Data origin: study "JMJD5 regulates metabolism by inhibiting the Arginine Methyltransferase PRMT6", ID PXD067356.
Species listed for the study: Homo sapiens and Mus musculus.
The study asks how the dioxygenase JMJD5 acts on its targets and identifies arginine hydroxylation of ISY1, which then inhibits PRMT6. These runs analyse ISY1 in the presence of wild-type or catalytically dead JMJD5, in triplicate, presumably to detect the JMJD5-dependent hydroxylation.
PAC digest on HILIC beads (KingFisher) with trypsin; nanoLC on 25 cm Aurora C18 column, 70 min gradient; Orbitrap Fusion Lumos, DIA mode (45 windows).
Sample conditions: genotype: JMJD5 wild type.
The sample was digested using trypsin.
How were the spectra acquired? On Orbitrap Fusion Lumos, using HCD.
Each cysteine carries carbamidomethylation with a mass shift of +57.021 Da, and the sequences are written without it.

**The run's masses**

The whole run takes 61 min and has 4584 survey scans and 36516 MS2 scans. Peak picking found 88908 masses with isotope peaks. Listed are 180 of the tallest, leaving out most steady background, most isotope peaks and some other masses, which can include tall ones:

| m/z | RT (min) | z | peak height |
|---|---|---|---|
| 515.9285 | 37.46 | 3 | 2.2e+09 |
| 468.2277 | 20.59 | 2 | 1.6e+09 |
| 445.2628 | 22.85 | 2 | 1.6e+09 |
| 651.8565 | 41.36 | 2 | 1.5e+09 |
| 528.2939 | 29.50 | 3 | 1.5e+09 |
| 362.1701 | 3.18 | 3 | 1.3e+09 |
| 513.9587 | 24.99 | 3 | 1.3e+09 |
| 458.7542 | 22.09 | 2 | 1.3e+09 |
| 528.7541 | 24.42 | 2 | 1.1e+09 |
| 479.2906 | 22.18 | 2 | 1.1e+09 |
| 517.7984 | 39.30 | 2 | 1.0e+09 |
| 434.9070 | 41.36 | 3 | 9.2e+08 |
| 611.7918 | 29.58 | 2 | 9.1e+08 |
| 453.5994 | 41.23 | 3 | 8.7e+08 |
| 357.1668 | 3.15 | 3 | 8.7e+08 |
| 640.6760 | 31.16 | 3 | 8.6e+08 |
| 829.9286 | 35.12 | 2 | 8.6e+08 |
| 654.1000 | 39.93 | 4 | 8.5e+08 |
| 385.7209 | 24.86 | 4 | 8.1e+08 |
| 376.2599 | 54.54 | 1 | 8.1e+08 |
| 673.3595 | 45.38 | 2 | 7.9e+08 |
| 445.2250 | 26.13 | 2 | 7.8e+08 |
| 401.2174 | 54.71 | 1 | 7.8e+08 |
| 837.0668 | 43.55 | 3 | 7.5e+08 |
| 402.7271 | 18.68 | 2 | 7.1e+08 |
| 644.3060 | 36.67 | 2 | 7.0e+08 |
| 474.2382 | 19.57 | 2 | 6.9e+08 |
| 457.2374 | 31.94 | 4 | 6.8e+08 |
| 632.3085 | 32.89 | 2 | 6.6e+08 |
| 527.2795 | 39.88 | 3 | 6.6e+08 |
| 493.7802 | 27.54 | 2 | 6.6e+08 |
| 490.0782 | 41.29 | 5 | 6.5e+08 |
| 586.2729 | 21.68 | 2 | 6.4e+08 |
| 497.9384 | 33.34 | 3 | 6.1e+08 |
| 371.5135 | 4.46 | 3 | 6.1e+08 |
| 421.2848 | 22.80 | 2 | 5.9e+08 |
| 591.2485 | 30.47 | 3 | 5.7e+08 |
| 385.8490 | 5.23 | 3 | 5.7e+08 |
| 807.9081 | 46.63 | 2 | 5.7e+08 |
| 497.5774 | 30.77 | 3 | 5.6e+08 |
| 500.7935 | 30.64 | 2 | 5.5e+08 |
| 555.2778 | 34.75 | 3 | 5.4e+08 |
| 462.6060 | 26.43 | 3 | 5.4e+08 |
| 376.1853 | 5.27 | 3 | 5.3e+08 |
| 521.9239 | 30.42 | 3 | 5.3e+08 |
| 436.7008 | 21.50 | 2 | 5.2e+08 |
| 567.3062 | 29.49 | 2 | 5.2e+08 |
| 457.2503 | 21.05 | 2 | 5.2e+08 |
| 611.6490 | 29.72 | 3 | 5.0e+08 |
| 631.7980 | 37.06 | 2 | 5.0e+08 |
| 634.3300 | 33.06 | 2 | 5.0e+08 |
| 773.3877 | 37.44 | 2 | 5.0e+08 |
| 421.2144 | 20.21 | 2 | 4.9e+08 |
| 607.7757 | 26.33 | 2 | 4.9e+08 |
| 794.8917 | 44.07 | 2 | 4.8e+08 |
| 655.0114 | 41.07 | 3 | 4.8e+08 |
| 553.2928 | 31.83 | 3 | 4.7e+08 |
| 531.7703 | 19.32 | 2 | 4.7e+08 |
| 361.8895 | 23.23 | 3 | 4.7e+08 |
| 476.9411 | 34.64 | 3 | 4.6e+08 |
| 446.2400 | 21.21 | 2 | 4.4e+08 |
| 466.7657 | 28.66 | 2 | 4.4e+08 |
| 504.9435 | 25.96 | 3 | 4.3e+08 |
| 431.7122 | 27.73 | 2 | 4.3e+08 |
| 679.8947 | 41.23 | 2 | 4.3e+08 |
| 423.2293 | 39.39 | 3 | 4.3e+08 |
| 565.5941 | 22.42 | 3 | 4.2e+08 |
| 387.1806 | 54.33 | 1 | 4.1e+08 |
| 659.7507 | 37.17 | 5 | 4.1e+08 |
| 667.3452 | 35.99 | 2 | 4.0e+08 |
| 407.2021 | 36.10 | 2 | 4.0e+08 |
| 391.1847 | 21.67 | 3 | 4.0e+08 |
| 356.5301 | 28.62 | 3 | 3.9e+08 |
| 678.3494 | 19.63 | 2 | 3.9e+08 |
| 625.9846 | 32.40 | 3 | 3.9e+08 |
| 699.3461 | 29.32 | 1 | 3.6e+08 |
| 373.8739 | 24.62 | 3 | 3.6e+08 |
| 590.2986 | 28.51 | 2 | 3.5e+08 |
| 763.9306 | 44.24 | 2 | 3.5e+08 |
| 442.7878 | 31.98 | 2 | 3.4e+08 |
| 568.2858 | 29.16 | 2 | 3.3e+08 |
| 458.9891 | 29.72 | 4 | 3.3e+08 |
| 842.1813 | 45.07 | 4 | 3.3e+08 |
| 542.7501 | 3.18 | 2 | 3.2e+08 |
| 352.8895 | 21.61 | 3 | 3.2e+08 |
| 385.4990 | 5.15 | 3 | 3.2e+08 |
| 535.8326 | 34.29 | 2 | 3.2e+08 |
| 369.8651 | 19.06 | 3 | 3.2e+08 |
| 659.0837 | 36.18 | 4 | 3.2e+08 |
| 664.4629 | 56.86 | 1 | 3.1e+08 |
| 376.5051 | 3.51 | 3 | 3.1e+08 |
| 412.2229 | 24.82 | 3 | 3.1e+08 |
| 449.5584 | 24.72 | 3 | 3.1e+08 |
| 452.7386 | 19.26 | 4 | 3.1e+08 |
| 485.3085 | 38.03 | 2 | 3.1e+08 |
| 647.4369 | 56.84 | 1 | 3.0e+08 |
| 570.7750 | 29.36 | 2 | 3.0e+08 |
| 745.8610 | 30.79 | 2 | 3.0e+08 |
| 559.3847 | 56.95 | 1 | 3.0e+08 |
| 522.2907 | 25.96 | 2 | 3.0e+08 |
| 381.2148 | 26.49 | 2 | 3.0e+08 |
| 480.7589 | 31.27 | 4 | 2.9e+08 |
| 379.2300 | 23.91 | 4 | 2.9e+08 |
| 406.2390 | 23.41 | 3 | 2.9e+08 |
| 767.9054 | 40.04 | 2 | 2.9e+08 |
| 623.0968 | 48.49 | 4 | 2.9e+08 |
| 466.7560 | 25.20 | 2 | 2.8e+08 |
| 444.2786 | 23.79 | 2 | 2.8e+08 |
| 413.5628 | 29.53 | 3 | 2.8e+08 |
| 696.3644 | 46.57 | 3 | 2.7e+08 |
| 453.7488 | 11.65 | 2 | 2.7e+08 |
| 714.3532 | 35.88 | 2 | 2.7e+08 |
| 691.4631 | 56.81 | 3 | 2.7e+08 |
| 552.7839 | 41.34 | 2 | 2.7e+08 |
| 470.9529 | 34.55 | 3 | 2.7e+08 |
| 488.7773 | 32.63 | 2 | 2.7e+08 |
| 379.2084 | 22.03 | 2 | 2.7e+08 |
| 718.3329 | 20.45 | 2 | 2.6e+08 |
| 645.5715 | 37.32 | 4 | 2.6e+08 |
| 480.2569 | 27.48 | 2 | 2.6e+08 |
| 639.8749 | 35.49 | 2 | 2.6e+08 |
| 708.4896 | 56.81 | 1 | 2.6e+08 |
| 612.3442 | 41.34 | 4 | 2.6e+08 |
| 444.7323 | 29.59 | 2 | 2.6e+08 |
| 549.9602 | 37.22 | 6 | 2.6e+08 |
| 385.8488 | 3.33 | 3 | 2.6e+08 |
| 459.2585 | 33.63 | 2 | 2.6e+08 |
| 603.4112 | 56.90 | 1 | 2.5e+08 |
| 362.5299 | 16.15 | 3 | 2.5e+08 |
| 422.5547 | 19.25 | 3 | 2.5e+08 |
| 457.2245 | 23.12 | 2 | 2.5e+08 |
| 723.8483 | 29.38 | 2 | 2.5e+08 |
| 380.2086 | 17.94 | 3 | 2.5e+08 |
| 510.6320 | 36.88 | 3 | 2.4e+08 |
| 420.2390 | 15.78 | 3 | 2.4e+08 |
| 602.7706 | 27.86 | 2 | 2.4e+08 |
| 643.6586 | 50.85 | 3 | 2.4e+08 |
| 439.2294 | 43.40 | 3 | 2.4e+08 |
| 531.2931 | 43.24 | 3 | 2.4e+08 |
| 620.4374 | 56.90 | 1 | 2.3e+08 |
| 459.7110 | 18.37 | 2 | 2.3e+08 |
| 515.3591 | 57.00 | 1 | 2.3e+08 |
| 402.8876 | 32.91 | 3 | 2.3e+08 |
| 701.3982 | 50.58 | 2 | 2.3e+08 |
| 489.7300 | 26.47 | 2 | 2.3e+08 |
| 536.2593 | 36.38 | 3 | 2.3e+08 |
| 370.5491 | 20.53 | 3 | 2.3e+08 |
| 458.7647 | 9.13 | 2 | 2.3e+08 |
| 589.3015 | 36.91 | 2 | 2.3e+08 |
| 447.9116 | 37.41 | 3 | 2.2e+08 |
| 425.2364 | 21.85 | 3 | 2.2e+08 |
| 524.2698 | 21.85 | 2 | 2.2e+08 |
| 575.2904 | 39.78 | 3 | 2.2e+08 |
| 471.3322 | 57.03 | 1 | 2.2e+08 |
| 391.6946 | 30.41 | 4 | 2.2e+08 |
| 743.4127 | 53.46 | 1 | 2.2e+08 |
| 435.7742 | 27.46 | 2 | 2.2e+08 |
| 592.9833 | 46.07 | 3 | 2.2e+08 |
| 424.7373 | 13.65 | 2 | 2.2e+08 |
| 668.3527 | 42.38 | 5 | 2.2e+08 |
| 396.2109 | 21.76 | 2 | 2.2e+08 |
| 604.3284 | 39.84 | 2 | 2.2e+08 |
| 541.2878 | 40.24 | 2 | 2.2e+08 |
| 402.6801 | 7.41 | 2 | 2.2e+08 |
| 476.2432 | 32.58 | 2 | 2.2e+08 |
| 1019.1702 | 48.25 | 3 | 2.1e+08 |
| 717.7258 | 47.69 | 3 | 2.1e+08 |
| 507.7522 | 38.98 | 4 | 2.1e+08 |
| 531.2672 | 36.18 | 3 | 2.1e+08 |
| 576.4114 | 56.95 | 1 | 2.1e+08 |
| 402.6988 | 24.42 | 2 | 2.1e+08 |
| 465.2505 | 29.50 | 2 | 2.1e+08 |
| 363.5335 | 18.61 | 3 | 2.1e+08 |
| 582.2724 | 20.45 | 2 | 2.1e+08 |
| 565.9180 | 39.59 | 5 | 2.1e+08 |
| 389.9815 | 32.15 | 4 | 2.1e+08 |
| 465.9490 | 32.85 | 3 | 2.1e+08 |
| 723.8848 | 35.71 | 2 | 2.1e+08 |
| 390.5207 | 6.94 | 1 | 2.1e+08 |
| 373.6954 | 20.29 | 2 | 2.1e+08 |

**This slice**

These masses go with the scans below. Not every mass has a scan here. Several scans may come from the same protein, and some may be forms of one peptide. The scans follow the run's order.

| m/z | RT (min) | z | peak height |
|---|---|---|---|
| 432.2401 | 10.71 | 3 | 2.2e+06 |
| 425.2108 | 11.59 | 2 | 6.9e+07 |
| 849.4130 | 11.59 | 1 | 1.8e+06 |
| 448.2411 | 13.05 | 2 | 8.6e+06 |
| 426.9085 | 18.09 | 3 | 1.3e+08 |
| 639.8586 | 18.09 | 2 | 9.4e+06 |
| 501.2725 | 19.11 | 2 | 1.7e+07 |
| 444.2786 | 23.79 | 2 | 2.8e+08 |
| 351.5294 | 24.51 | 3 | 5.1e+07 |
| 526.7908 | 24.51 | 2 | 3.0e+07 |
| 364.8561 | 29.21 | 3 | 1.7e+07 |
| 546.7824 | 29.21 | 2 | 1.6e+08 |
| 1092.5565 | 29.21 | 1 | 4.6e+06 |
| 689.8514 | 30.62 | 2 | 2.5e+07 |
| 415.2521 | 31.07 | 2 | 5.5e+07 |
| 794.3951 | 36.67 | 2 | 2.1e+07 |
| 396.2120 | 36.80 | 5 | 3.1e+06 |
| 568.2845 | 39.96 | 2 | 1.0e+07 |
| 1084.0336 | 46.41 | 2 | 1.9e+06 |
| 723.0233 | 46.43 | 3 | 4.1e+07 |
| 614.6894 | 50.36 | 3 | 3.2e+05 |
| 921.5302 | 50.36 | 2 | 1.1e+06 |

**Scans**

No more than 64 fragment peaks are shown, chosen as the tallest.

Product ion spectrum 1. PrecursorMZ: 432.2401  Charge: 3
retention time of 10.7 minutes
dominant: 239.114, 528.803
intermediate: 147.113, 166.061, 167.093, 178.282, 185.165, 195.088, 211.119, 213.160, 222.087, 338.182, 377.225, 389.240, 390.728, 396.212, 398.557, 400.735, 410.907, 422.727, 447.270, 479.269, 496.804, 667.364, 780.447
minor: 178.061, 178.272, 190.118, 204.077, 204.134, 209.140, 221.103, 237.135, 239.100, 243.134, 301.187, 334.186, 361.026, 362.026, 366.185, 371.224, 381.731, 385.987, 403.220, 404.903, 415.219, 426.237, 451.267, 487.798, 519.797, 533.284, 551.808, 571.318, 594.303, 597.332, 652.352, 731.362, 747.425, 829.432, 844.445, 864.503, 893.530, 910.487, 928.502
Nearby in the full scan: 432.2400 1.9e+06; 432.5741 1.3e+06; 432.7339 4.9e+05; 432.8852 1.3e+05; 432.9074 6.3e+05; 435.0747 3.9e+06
Best candidate: THVLLHRM[Oxidation]SGK, very strong, 99%
From: AP-3 complex subunit beta-1 (AP3B1, O00203)
Fragment ions:
m/z 147.113: y1
m/z 204.134: y2
m/z 594.303: y5
m/z 731.362: y6
m/z 366.185: y6^2
m/z 844.445: y7
m/z 422.727: y7^2
m/z 479.269: y8^2
m/z 528.803: y9^2
m/z 597.332: y10^2
m/z 398.557: y10^3
m/z 239.114: b2
m/z 338.182: b3
m/z 451.267: b4
m/z 667.364: y6-64
m/z 334.186: y6-64^2
m/z 780.447: y7-64
m/z 390.728: y7-64^2
m/z 893.530: y8-64
m/z 447.270: y8-64^2
m/z 496.804: y9-64^2
m/z 519.797: y9-18^2
m/z 221.103: b2-18
m/z 211.119: a2
m/z 410.907: p-64^3
m/z 426.237: p-18^3

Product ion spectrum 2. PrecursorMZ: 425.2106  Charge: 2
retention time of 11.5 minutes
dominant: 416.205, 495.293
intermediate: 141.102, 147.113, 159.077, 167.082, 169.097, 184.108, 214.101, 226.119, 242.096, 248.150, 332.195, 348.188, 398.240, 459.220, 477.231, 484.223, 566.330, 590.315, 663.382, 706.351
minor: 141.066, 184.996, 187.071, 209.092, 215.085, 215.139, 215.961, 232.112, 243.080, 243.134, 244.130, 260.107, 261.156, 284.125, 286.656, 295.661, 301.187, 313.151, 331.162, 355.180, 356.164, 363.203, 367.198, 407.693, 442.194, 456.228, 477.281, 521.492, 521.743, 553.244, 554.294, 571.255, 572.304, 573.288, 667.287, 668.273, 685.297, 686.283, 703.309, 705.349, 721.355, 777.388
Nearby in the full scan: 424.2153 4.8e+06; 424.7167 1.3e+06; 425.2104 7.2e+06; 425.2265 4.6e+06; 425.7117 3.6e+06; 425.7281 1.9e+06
Best candidate: QMLESNK, very strong, 99%
From: AP-3 complex subunit beta-1 (AP3B1, O00203)
Fragment ions:
m/z 147.113: y1
m/z 261.156: y2
m/z 348.188: y3
m/z 477.231: y4
m/z 590.315: y5
m/z 295.661: y5^2
m/z 721.355: y6
m/z 260.107: b2
m/z 703.309: b6
m/z 244.130: y2-17
m/z 331.162: y3-17
m/z 459.220: y4-18
m/z 572.304: y5-18
m/z 573.288: y5-17
m/z 286.656: y5-18^2
m/z 242.096: b2-18
m/z 243.080: b2-17
m/z 355.180: b3-18
m/z 356.164: b3-17
m/z 484.223: b4-18
m/z 571.255: b5-18
m/z 685.297: b6-18
m/z 686.283: b6-17
m/z 232.112: a2
m/z 416.205: p-18^2
m/z 215.139: int. LE-28
m/z 243.134: int. LE
Another precursor seems to contribute: GEPAPPPGK (2+), giving b2 187.071, b3 284.125, y3 301.187, y4 398.240, y5 495.293, y6 566.330, y7 663.382

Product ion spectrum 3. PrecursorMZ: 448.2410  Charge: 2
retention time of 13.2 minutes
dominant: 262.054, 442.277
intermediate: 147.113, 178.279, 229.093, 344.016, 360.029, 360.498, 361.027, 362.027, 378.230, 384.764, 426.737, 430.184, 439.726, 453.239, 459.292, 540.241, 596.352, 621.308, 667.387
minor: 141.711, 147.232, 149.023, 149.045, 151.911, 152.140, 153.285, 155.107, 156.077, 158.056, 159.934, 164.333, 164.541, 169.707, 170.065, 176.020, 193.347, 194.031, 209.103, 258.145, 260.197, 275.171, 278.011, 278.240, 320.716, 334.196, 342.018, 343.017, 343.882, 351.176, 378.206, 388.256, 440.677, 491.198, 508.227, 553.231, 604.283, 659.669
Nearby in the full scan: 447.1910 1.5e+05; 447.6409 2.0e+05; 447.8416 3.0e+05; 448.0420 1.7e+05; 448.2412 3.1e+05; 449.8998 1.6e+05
Best candidate: [Carbamyl]-NAAHAIQK, strong, 85% / none of these, very weak, 15%
From: AP-3 complex subunit beta-1 (AP3B1, O00203)
Fragment ions:
m/z 147.113: y1
m/z 275.171: y2
m/z 388.256: y3
m/z 459.292: y4
m/z 596.352: y5
m/z 667.387: y6
m/z 334.196: y6^2
m/z 158.056: b1
m/z 229.093: b2
m/z 508.227: b5
m/z 621.308: b6
m/z 258.145: y2-17
m/z 491.198: b5-17
m/z 604.283: b6-17
m/z 439.726: p-17^2
m/z 351.176: int. AAHA

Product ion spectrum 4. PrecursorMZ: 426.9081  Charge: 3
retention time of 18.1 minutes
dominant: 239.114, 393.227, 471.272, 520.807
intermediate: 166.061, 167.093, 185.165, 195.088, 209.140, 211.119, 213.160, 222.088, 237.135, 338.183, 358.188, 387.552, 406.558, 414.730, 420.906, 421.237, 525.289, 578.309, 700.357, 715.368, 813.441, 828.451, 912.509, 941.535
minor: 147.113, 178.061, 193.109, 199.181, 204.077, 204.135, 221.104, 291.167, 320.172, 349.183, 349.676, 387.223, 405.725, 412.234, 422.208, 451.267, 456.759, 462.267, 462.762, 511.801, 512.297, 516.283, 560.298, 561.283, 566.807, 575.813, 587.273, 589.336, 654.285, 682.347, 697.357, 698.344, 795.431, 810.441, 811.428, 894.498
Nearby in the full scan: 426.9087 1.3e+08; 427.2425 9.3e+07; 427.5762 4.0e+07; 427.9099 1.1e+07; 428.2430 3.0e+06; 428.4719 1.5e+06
Compared with scan 1, this peptide measures about 16.00 Da lighter. Recurring here: scan 1's b2, b3, b4, y1 and y2. Moved by the same mass, divided by the ion's charge: that scan's y5 to 578.309, y6 to 715.368, y6^2 to 358.188, y7 to 828.451, y7^2 to 414.730.
Best candidate: THVLLHRMSGK, very strong, 99%
From: AP-3 complex subunit beta-1 (AP3B1, O00203)
Fragment ions:
m/z 147.113: y1
m/z 204.135: y2
m/z 291.167: y3
m/z 422.208: y4
m/z 578.309: y5
m/z 715.368: y6
m/z 358.188: y6^2
m/z 828.451: y7
m/z 414.730: y7^2
m/z 941.535: y8
m/z 471.272: y8^2
m/z 520.807: y9^2
m/z 589.336: y10^2
m/z 393.227: y10^3
m/z 239.114: b2
m/z 338.183: b3
m/z 451.267: b4
m/z 566.807: b10^2
m/z 560.298: y5-18
m/z 561.283: y5-17
m/z 697.357: y6-18
m/z 698.344: y6-17
m/z 349.183: y6-18^2
m/z 349.676: y6-17^2
m/z 810.441: y7-18
m/z 811.428: y7-17
m/z 405.725: y7-18^2
m/z 462.267: y8-18^2
m/z 462.762: y8-17^2
m/z 511.801: y9-18^2
m/z 512.297: y9-17^2
m/z 221.104: b2-18
m/z 320.172: b3-18
m/z 211.119: a2
m/z 420.906: p-18^3
m/z 421.237: p-17^3
m/z 185.165: int. VL-28
m/z 209.140: int. HV-28
m/z 213.160: int. VL
m/z 237.135: int. HV

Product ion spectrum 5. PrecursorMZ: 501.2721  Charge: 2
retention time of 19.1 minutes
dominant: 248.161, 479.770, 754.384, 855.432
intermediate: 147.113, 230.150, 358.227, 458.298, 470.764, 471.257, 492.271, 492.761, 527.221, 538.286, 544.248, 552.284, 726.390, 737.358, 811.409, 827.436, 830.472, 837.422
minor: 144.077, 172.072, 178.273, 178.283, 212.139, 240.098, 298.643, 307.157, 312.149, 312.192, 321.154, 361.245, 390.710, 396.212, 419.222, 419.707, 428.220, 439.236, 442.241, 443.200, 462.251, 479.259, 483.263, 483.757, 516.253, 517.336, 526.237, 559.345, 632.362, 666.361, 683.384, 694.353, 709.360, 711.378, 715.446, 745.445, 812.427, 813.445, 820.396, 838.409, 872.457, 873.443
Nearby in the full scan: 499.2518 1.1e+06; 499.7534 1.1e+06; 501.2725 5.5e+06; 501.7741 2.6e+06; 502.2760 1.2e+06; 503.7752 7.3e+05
Best candidate: [Carbamyl]-QDRTPLTK, strong, 85% / none of these, very weak, 15%
From: AP-3 complex subunit beta-1 (AP3B1, O00203)
Fragment ions:
m/z 147.113: y1
m/z 248.161: y2
m/z 361.245: y3
m/z 458.298: y4
m/z 559.345: y5
m/z 715.446: y6
m/z 358.227: y6^2
m/z 830.472: y7
m/z 172.072: b1
m/z 443.200: b3
m/z 544.248: b4
m/z 321.154: b5^2
m/z 754.384: b6
m/z 855.432: b7
m/z 428.220: b7^2
m/z 230.150: y2-18
m/z 813.445: y7-17
m/z 526.237: b4-18
m/z 527.221: b4-17
m/z 312.149: b5-18^2
m/z 737.358: b6-17
m/z 837.422: b7-18
m/z 838.409: b7-17
m/z 419.707: b7-17^2
m/z 144.077: a1
m/z 516.253: a4
m/z 726.390: a6
m/z 827.436: a7
m/z 492.271: p-18^2
m/z 492.761: p-17^2
m/z 312.192: int. TPL

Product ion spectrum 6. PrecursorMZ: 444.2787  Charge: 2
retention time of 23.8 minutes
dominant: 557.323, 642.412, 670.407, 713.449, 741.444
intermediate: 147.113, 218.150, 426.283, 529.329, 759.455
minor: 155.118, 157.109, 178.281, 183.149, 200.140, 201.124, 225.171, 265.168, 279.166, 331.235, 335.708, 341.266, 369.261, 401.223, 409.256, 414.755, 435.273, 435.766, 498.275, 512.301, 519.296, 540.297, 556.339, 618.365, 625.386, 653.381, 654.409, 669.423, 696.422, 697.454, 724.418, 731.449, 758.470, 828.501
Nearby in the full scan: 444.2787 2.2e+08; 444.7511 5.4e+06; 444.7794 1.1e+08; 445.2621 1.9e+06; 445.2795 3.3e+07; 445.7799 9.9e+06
Best candidate: RIVGMIAK, very strong, 99%
From: AP-3 complex subunit beta-1 (AP3B1, O00203)
Fragment ions:
m/z 147.113: y1
m/z 218.150: y2
m/z 331.235: y3
m/z 519.296: y5
m/z 618.365: y6
m/z 731.449: y7
m/z 369.261: b3
m/z 426.283: b4
m/z 557.323: b5
m/z 279.166: b5^2
m/z 670.407: b6
m/z 335.708: b6^2
m/z 741.444: b7
m/z 200.140: y2-18
m/z 201.124: y2-17
m/z 409.256: b4-17
m/z 540.297: b5-17
m/z 653.381: b6-17
m/z 724.418: b7-17
m/z 341.266: a3
m/z 529.329: a5
m/z 642.412: a6
m/z 713.449: a7
m/z 435.273: p-18^2
m/z 435.766: p-17^2
m/z 401.223: int. IVGM

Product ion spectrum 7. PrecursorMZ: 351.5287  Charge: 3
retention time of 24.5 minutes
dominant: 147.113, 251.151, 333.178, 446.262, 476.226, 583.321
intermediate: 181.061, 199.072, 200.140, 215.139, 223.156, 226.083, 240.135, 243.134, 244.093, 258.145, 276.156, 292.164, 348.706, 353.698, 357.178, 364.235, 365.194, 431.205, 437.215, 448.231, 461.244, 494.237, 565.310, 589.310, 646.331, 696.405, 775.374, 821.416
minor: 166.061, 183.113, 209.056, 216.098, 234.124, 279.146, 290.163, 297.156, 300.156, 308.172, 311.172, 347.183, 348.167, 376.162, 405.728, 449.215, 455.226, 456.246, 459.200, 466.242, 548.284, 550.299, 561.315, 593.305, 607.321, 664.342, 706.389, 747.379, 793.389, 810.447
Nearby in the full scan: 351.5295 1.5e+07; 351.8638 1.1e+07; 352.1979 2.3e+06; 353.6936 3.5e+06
Best candidate: IENIHIGEK, very strong, 99%
From: AP-3 complex subunit beta-1 (AP3B1, O00203)
Fragment ions:
m/z 147.113: y1
m/z 276.156: y2
m/z 333.178: y3
m/z 446.262: y4
m/z 583.321: y5
m/z 292.164: y5^2
m/z 696.405: y6
m/z 348.706: y6^2
m/z 810.447: y7
m/z 405.728: y7^2
m/z 243.134: b2
m/z 357.178: b3
m/z 607.321: b5
m/z 258.145: y2-18
m/z 565.310: y5-18
m/z 461.244: y8-18^2
m/z 589.310: b5-18
m/z 215.139: a2
m/z 216.098: int. EN-28
m/z 223.156: int. IH-28
m/z 226.083: int. EN-18
m/z 244.093: int. EN
m/z 251.151: int. IH
m/z 300.156: int. IGE
m/z 308.172: int. HIG
m/z 364.235: int. IHI
m/z 365.194: int. NIH
m/z 437.215: int. HIGE
m/z 494.237: int. ENIH

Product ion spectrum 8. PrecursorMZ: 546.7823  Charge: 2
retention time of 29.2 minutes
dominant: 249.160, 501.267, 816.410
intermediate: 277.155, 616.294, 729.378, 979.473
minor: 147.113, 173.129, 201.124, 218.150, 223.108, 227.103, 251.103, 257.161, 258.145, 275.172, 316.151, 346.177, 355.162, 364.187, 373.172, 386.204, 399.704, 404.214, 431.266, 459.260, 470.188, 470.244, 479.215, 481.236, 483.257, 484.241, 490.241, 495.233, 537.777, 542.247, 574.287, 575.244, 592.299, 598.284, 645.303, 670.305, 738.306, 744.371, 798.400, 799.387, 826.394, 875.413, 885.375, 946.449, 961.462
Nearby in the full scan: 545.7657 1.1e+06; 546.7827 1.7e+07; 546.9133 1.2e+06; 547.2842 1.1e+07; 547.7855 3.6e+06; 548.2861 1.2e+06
Best candidate: LYSLDPEQK, very strong, 99%
From: AP-3 complex subunit beta-1 (AP3B1, O00203)
Fragment ions:
m/z 147.113: y1
m/z 275.172: y2
m/z 404.214: y3
m/z 501.267: y4
m/z 616.294: y5
m/z 729.378: y6
m/z 816.410: y7
m/z 979.473: y8
m/z 490.241: y8^2
m/z 277.155: b2
m/z 364.187: b3
m/z 592.299: b5
m/z 946.449: b8
m/z 257.161: y2-18
m/z 258.145: y2-17
m/z 386.204: y3-18
m/z 483.257: y4-18
m/z 484.241: y4-17
m/z 598.284: y5-18
m/z 798.400: y7-18
m/z 799.387: y7-17
m/z 399.704: y7-18^2
m/z 961.462: y8-18
m/z 481.236: y8-18^2
m/z 346.177: b3-18
m/z 459.260: b4-18
m/z 574.287: b5-18
m/z 249.160: a2
m/z 537.777: p-18^2
m/z 173.129: int. SL-28
m/z 201.124: int. SL
m/z 223.108: int. YS-28
m/z 227.103: int. PE
m/z 251.103: int. YS
m/z 316.151: int. SLD
m/z 355.162: int. PEQ
m/z 470.188: int. DPEQ
m/z 479.215: int. YSLD

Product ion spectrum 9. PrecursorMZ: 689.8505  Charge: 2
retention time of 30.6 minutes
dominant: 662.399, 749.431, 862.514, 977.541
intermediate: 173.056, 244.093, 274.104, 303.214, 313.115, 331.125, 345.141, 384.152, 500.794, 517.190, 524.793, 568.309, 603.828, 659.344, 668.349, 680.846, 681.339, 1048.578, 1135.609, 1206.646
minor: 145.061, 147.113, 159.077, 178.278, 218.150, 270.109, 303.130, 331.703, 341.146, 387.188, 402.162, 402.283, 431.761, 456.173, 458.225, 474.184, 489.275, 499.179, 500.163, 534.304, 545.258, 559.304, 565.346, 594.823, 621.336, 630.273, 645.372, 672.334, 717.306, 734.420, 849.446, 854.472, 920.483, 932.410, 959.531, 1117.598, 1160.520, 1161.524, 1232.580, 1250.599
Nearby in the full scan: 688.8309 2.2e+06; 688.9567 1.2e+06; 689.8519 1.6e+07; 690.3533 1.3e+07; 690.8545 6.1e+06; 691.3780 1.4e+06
Best candidate: [Carbamyl]-EASADLSPYVRK, strong, 90%
From: AP-3 complex subunit beta-1 (AP3B1, O00203)
Fragment ions:
m/z 147.113: y1
m/z 303.214: y2
m/z 402.283: y3
m/z 565.346: y4
m/z 662.399: y5
m/z 749.431: y6
m/z 862.514: y7
m/z 431.761: y7^2
m/z 977.541: y8
m/z 489.275: y8^2
m/z 1048.578: y9
m/z 524.793: y9^2
m/z 1135.609: y10
m/z 568.309: y10^2
m/z 1206.646: y11
m/z 603.828: y11^2
m/z 173.056: b1
m/z 244.093: b2
m/z 331.125: b3
m/z 402.162: b4
m/z 517.190: b5
m/z 630.273: b6
m/z 717.306: b7
m/z 645.372: y5-17
m/z 959.531: y8-18
m/z 1117.598: y10-18
m/z 559.304: y10-18^2
m/z 594.823: y11-18^2
m/z 313.115: b3-18
m/z 384.152: b4-18
m/z 499.179: b5-18
m/z 145.061: a1
m/z 303.130: a3
m/z 680.846: p-18^2
m/z 681.339: p-17^2
m/z 159.077: int. AS
m/z 274.104: int. SAD
m/z 345.141: int. ASAD
m/z 387.188: int. SADL

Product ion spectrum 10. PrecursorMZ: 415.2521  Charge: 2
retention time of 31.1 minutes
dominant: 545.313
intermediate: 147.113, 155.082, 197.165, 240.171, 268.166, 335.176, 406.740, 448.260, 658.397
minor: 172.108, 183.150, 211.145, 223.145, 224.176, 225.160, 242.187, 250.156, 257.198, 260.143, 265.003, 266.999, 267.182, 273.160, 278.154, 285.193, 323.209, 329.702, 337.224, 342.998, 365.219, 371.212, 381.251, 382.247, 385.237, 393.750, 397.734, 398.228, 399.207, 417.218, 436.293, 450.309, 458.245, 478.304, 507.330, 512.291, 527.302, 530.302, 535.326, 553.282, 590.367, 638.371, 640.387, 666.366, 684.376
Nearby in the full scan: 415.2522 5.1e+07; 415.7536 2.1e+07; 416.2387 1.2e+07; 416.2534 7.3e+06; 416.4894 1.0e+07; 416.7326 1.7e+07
Best candidate: [Carbamyl]-KLPIGMK, strong, 90%
From: AP-3 complex subunit beta-1 (AP3B1, O00203)
Fragment ions:
m/z 147.113: y1
m/z 278.154: y2
m/z 335.176: y3
m/z 448.260: y4
m/z 545.313: y5
m/z 273.160: y5^2
m/z 658.397: y6
m/z 329.702: y6^2
m/z 172.108: b1
m/z 285.193: b2
m/z 382.247: b3
m/z 260.143: y2-18
m/z 267.182: b2-18
m/z 268.166: b2-17
m/z 365.219: b3-17
m/z 478.304: b4-17
m/z 535.326: b5-17
m/z 666.366: b6-17
m/z 257.198: a2
m/z 406.740: p-17^2
m/z 183.150: int. LP-28
m/z 211.145: int. LP
m/z 381.251: int. LPIG
m/z 399.207: int. PIGM

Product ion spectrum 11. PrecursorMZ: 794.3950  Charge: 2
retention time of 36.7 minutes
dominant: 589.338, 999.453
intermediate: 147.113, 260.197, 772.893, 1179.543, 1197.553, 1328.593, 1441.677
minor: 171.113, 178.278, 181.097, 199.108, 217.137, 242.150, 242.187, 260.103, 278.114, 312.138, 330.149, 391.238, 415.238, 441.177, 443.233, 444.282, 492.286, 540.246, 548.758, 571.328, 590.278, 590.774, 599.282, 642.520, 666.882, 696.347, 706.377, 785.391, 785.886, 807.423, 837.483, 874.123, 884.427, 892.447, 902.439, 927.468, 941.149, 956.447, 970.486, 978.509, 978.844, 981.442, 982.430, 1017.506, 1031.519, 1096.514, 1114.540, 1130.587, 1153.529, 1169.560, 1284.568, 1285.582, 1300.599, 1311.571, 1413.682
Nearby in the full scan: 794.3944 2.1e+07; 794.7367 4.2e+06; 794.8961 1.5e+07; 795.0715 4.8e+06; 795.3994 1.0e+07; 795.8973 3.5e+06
Best candidate: [Carbamyl]-SFYVRSTDPTMIK, strong, 90%
From: AP-3 complex subunit beta-1 (AP3B1, O00203)
Fragment ions:
m/z 147.113: y1
m/z 260.197: y2
m/z 391.238: y3
m/z 492.286: y4
m/z 589.338: y5
m/z 892.447: y8
m/z 278.114: b2
m/z 441.177: b3
m/z 540.246: b4
m/z 696.347: b5
m/z 884.427: b7
m/z 999.453: b8
m/z 1096.514: b9
m/z 548.758: b9^2
m/z 1197.553: b10
m/z 599.282: b10^2
m/z 1328.593: b11
m/z 1441.677: b12
m/z 242.187: y2-18
m/z 571.328: y5-18
m/z 1031.519: y9-17
m/z 1130.587: y10-17
m/z 260.103: b2-18
m/z 981.442: b8-18
m/z 982.430: b8-17
m/z 1179.543: b10-18
m/z 590.278: b10-18^2
m/z 1311.571: b11-17
m/z 1169.560: a10
m/z 1300.599: a11
m/z 1413.682: a12
m/z 785.391: p-18^2
m/z 785.886: p-17^2
m/z 171.113: int. PT-28
m/z 181.097: int. PT-18
m/z 199.108: int. PT
m/z 312.138: int. PTM-18
m/z 330.149: int. PTM
m/z 443.233: int. PTMI
m/z 590.774: b10-18^2+i

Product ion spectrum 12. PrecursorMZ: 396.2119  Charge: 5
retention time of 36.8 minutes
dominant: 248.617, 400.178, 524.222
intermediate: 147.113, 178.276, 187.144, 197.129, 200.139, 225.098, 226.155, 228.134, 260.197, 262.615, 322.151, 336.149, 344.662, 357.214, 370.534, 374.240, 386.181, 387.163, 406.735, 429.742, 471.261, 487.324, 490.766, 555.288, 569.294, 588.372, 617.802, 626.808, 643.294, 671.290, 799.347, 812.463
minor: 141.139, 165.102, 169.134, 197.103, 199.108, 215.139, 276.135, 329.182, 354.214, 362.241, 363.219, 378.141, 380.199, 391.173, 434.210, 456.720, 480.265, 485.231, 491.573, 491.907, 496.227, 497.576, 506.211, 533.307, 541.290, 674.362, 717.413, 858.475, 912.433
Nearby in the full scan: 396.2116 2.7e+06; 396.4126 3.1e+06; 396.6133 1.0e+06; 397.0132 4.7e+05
Best candidate: DRDHFQLGT[Dehydrated]LSHTLNIK, strong, 85% / none of these, very weak, 15%
From: AP-3 complex subunit beta-1 (AP3B1, O00203)
Fragment ions:
m/z 147.113: y1
m/z 260.197: y2
m/z 374.240: y3
m/z 487.324: y4
m/z 588.372: y5
m/z 363.219: y6^2
m/z 812.463: y7
m/z 406.735: y7^2
m/z 533.307: y10^2
m/z 387.163: b3
m/z 524.222: b4
m/z 262.615: b4^2
m/z 671.290: b5
m/z 336.149: b5^2
m/z 799.347: b6
m/z 400.178: b6^2
m/z 912.433: b7
m/z 456.720: b7^2
m/z 485.231: b8^2
m/z 626.808: b11^2
m/z 497.576: b13^3
m/z 357.214: y3-17
m/z 354.214: y6-18^2
m/z 506.211: b4-18
m/z 391.173: b6-18^2
m/z 617.802: b11-18^2
m/z 496.227: a4
m/z 643.294: a5
m/z 169.134: int. T[Dehydrated]L-28
m/z 187.144: int. TL-28
m/z 197.103: int. SH-28
m/z 197.129: int. T[Dehydrated]L
m/z 200.139: int. LN-28
m/z 215.139: int. TL
m/z 225.098: int. SH
m/z 228.134: int. LN
m/z 276.135: int. FQ
m/z 329.182: int. TLN

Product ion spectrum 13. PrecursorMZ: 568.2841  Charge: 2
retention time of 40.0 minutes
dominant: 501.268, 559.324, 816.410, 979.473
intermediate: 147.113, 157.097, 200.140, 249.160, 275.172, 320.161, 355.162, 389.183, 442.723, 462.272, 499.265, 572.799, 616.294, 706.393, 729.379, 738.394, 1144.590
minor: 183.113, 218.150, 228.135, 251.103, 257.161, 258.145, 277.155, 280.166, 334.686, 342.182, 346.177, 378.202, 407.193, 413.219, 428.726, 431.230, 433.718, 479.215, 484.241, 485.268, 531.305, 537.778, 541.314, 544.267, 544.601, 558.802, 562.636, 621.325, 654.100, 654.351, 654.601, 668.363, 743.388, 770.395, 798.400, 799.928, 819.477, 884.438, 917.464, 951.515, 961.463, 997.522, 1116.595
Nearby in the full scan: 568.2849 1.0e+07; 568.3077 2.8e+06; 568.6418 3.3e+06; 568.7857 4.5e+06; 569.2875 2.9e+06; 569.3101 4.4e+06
Compared with scan 8, the neutral mass is about 43.00 Da heavier. Recurring here: that scan's y1, y2, y4, y5, y6, y7 and y8. Shifted by that mass: that scan's b2 to 320.161, b3 to 407.193.
Best candidate: [Carbamyl]-LYSLDPEQK, moderate, 80% / none of these, very weak, 20%
From: AP-3 complex subunit beta-1 (AP3B1, O00203), if the peptide is right
Fragment ions:
m/z 147.113: y1
m/z 275.172: y2
m/z 501.268: y4
m/z 616.294: y5
m/z 729.379: y6
m/z 816.410: y7
m/z 979.473: y8
m/z 157.097: b1
m/z 320.161: b2
m/z 407.193: b3
m/z 257.161: y2-18
m/z 258.145: y2-17
m/z 484.241: y4-17
m/z 798.400: y7-18
m/z 961.463: y8-18
m/z 389.183: b3-18
m/z 251.103: int. YS
m/z 355.162: int. PEQ
m/z 479.215: int. YSLD

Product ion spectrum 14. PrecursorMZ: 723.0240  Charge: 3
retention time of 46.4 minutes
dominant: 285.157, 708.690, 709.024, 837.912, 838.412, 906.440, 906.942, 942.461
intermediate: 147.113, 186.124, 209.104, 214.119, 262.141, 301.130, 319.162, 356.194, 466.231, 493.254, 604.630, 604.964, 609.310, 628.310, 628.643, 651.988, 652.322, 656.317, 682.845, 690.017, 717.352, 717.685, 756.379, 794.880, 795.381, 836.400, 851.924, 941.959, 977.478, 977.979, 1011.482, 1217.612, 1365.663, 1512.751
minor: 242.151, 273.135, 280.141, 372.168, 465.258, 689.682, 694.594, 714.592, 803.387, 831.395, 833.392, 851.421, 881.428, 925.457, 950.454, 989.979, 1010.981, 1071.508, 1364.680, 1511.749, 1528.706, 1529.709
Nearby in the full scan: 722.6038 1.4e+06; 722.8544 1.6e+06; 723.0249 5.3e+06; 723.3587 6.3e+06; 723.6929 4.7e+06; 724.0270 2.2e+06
Best candidate: [Carbamyl]-GLAAHYFFPRQPCIFGDK, strong, 85% / none of these, very weak, 15%
From: AP-3 complex subunit beta-1 (AP3B1, O00203)
Fragment ions:
m/z 147.113: y1
m/z 262.141: y2
m/z 319.162: y3
m/z 466.231: y4
m/z 836.400: y7
m/z 1217.612: y10
m/z 609.310: y10^2
m/z 1364.680: y11
m/z 682.845: y11^2
m/z 1511.749: y12
m/z 756.379: y12^2
m/z 837.912: y13^2
m/z 906.440: y14^2
m/z 941.959: y15^2
m/z 628.310: y15^3
m/z 977.478: y16^2
m/z 651.988: y16^3
m/z 689.682: y17^3
m/z 214.119: b2
m/z 285.157: b3
m/z 356.194: b4
m/z 493.254: b5
m/z 656.317: b6
m/z 803.387: b7
m/z 950.454: b8
m/z 794.880: b13^2
m/z 851.421: b14^2
m/z 1010.981: b17^2
m/z 186.124: a2
m/z 465.258: a5
m/z 717.352: p-17^3
m/z 209.104: int. AH
m/z 273.135: int. HY-28
m/z 280.141: int. AAH
m/z 301.130: int. HY
m/z 372.168: int. AHY
m/z 628.643: y15^3+i
m/z 652.322: y16^3+i
m/z 690.017: y17^3+i
m/z 717.685: p-17^3+i
m/z 795.381: b13^2+i
m/z 838.412: y13^2+i
m/z 851.924: b14^2+i
m/z 906.942: y14^2+i
m/z 942.461: y15^2+i
m/z 977.979: y16^2+i
m/z 1011.482: b17^2+i
m/z 1512.751: y12+i

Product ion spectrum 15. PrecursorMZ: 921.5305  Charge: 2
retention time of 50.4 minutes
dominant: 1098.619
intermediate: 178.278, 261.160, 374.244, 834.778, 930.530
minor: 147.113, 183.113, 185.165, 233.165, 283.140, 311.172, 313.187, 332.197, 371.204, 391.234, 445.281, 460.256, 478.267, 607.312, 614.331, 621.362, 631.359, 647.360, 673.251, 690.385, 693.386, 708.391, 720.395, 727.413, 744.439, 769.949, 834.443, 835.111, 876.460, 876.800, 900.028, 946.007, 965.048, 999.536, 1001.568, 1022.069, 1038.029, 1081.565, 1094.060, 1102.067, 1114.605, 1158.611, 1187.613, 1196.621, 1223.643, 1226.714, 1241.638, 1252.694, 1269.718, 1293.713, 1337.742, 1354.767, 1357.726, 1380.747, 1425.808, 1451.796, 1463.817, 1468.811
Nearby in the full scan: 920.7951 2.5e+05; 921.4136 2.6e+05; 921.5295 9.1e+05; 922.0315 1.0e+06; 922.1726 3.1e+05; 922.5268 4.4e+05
Best candidate: IFLAQK[Carbamyl]PAPLLESPFK, strong, 90%
From: AP-3 complex subunit beta-1 (AP3B1, O00203)
Fragment ions:
m/z 147.113: y1
m/z 391.234: y3
m/z 478.267: y4
m/z 607.312: y5
m/z 720.395: y6
m/z 930.530: y8
m/z 1001.568: y9
m/z 1098.619: y10
m/z 1269.718: y11
m/z 1468.811: y13
m/z 261.160: b2
m/z 374.244: b3
m/z 445.281: b4
m/z 744.439: b6
m/z 460.256: y4-18
m/z 1252.694: y11-17
m/z 1380.747: y12-17
m/z 690.385: y12-18^2
m/z 1451.796: y13-17
m/z 727.413: b6-17
m/z 233.165: a2
m/z 313.187: int. LAQ
m/z 332.197: int. FLA
m/z 371.204: int. AQK[Carbamyl]
m/z 621.362: int. PAPLLE

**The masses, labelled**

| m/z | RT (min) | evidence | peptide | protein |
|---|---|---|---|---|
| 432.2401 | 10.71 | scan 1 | THVLLHRM[Oxidation]SGK | AP3B1 |
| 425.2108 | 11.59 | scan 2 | QMLESNK | AP3B1 |
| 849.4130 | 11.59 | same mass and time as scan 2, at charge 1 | QMLESNK | AP3B1 |
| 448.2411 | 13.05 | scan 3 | [Carbamyl]-NAAHAIQK | AP3B1 |
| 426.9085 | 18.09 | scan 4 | THVLLHRMSGK | AP3B1 |
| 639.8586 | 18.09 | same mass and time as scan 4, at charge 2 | THVLLHRMSGK | AP3B1 |
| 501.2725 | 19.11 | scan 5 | [Carbamyl]-QDRTPLTK | AP3B1 |
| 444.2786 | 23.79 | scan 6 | RIVGMIAK | AP3B1 |
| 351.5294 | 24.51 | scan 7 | IENIHIGEK | AP3B1 |
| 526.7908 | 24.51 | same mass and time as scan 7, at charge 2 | IENIHIGEK | AP3B1 |
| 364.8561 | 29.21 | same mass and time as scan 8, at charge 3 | LYSLDPEQK | AP3B1 |
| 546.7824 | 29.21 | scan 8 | LYSLDPEQK | AP3B1 |
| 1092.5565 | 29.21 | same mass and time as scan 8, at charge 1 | LYSLDPEQK | AP3B1 |
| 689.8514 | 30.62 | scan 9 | [Carbamyl]-EASADLSPYVRK | AP3B1 |
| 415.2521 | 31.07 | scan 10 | [Carbamyl]-KLPIGMK | AP3B1 |
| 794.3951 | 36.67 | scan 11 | [Carbamyl]-SFYVRSTDPTMIK | AP3B1 |
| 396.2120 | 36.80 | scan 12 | DRDHFQLGT[Dehydrated]LSHTLNIK | AP3B1 |
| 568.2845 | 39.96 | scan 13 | [Carbamyl]-LYSLDPEQK (uncertain) | AP3B1, if the peptide is right |
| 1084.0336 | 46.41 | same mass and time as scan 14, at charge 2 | [Carbamyl]-GLAAHYFFPRQPCIFGDK | AP3B1 |
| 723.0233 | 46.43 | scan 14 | [Carbamyl]-GLAAHYFFPRQPCIFGDK | AP3B1 |
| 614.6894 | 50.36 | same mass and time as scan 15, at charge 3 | IFLAQK[Carbamyl]PAPLLESPFK | AP3B1 |
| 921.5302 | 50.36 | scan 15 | IFLAQK[Carbamyl]PAPLLESPFK | AP3B1 |

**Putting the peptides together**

- Scans 1, 2, 3, 4, 5, 6, 7, 8, 9, 10, 11, 12, 14 and 15: 13 peptides of AP-3 complex subunit beta-1 (AP3B1, O00203). These scans cover residues 49-55, 65-72, 157-185, 374-386, 597-629, 807-814, 870-898 and 914-929 of its 1094 residues. Scan 13 may belong here too.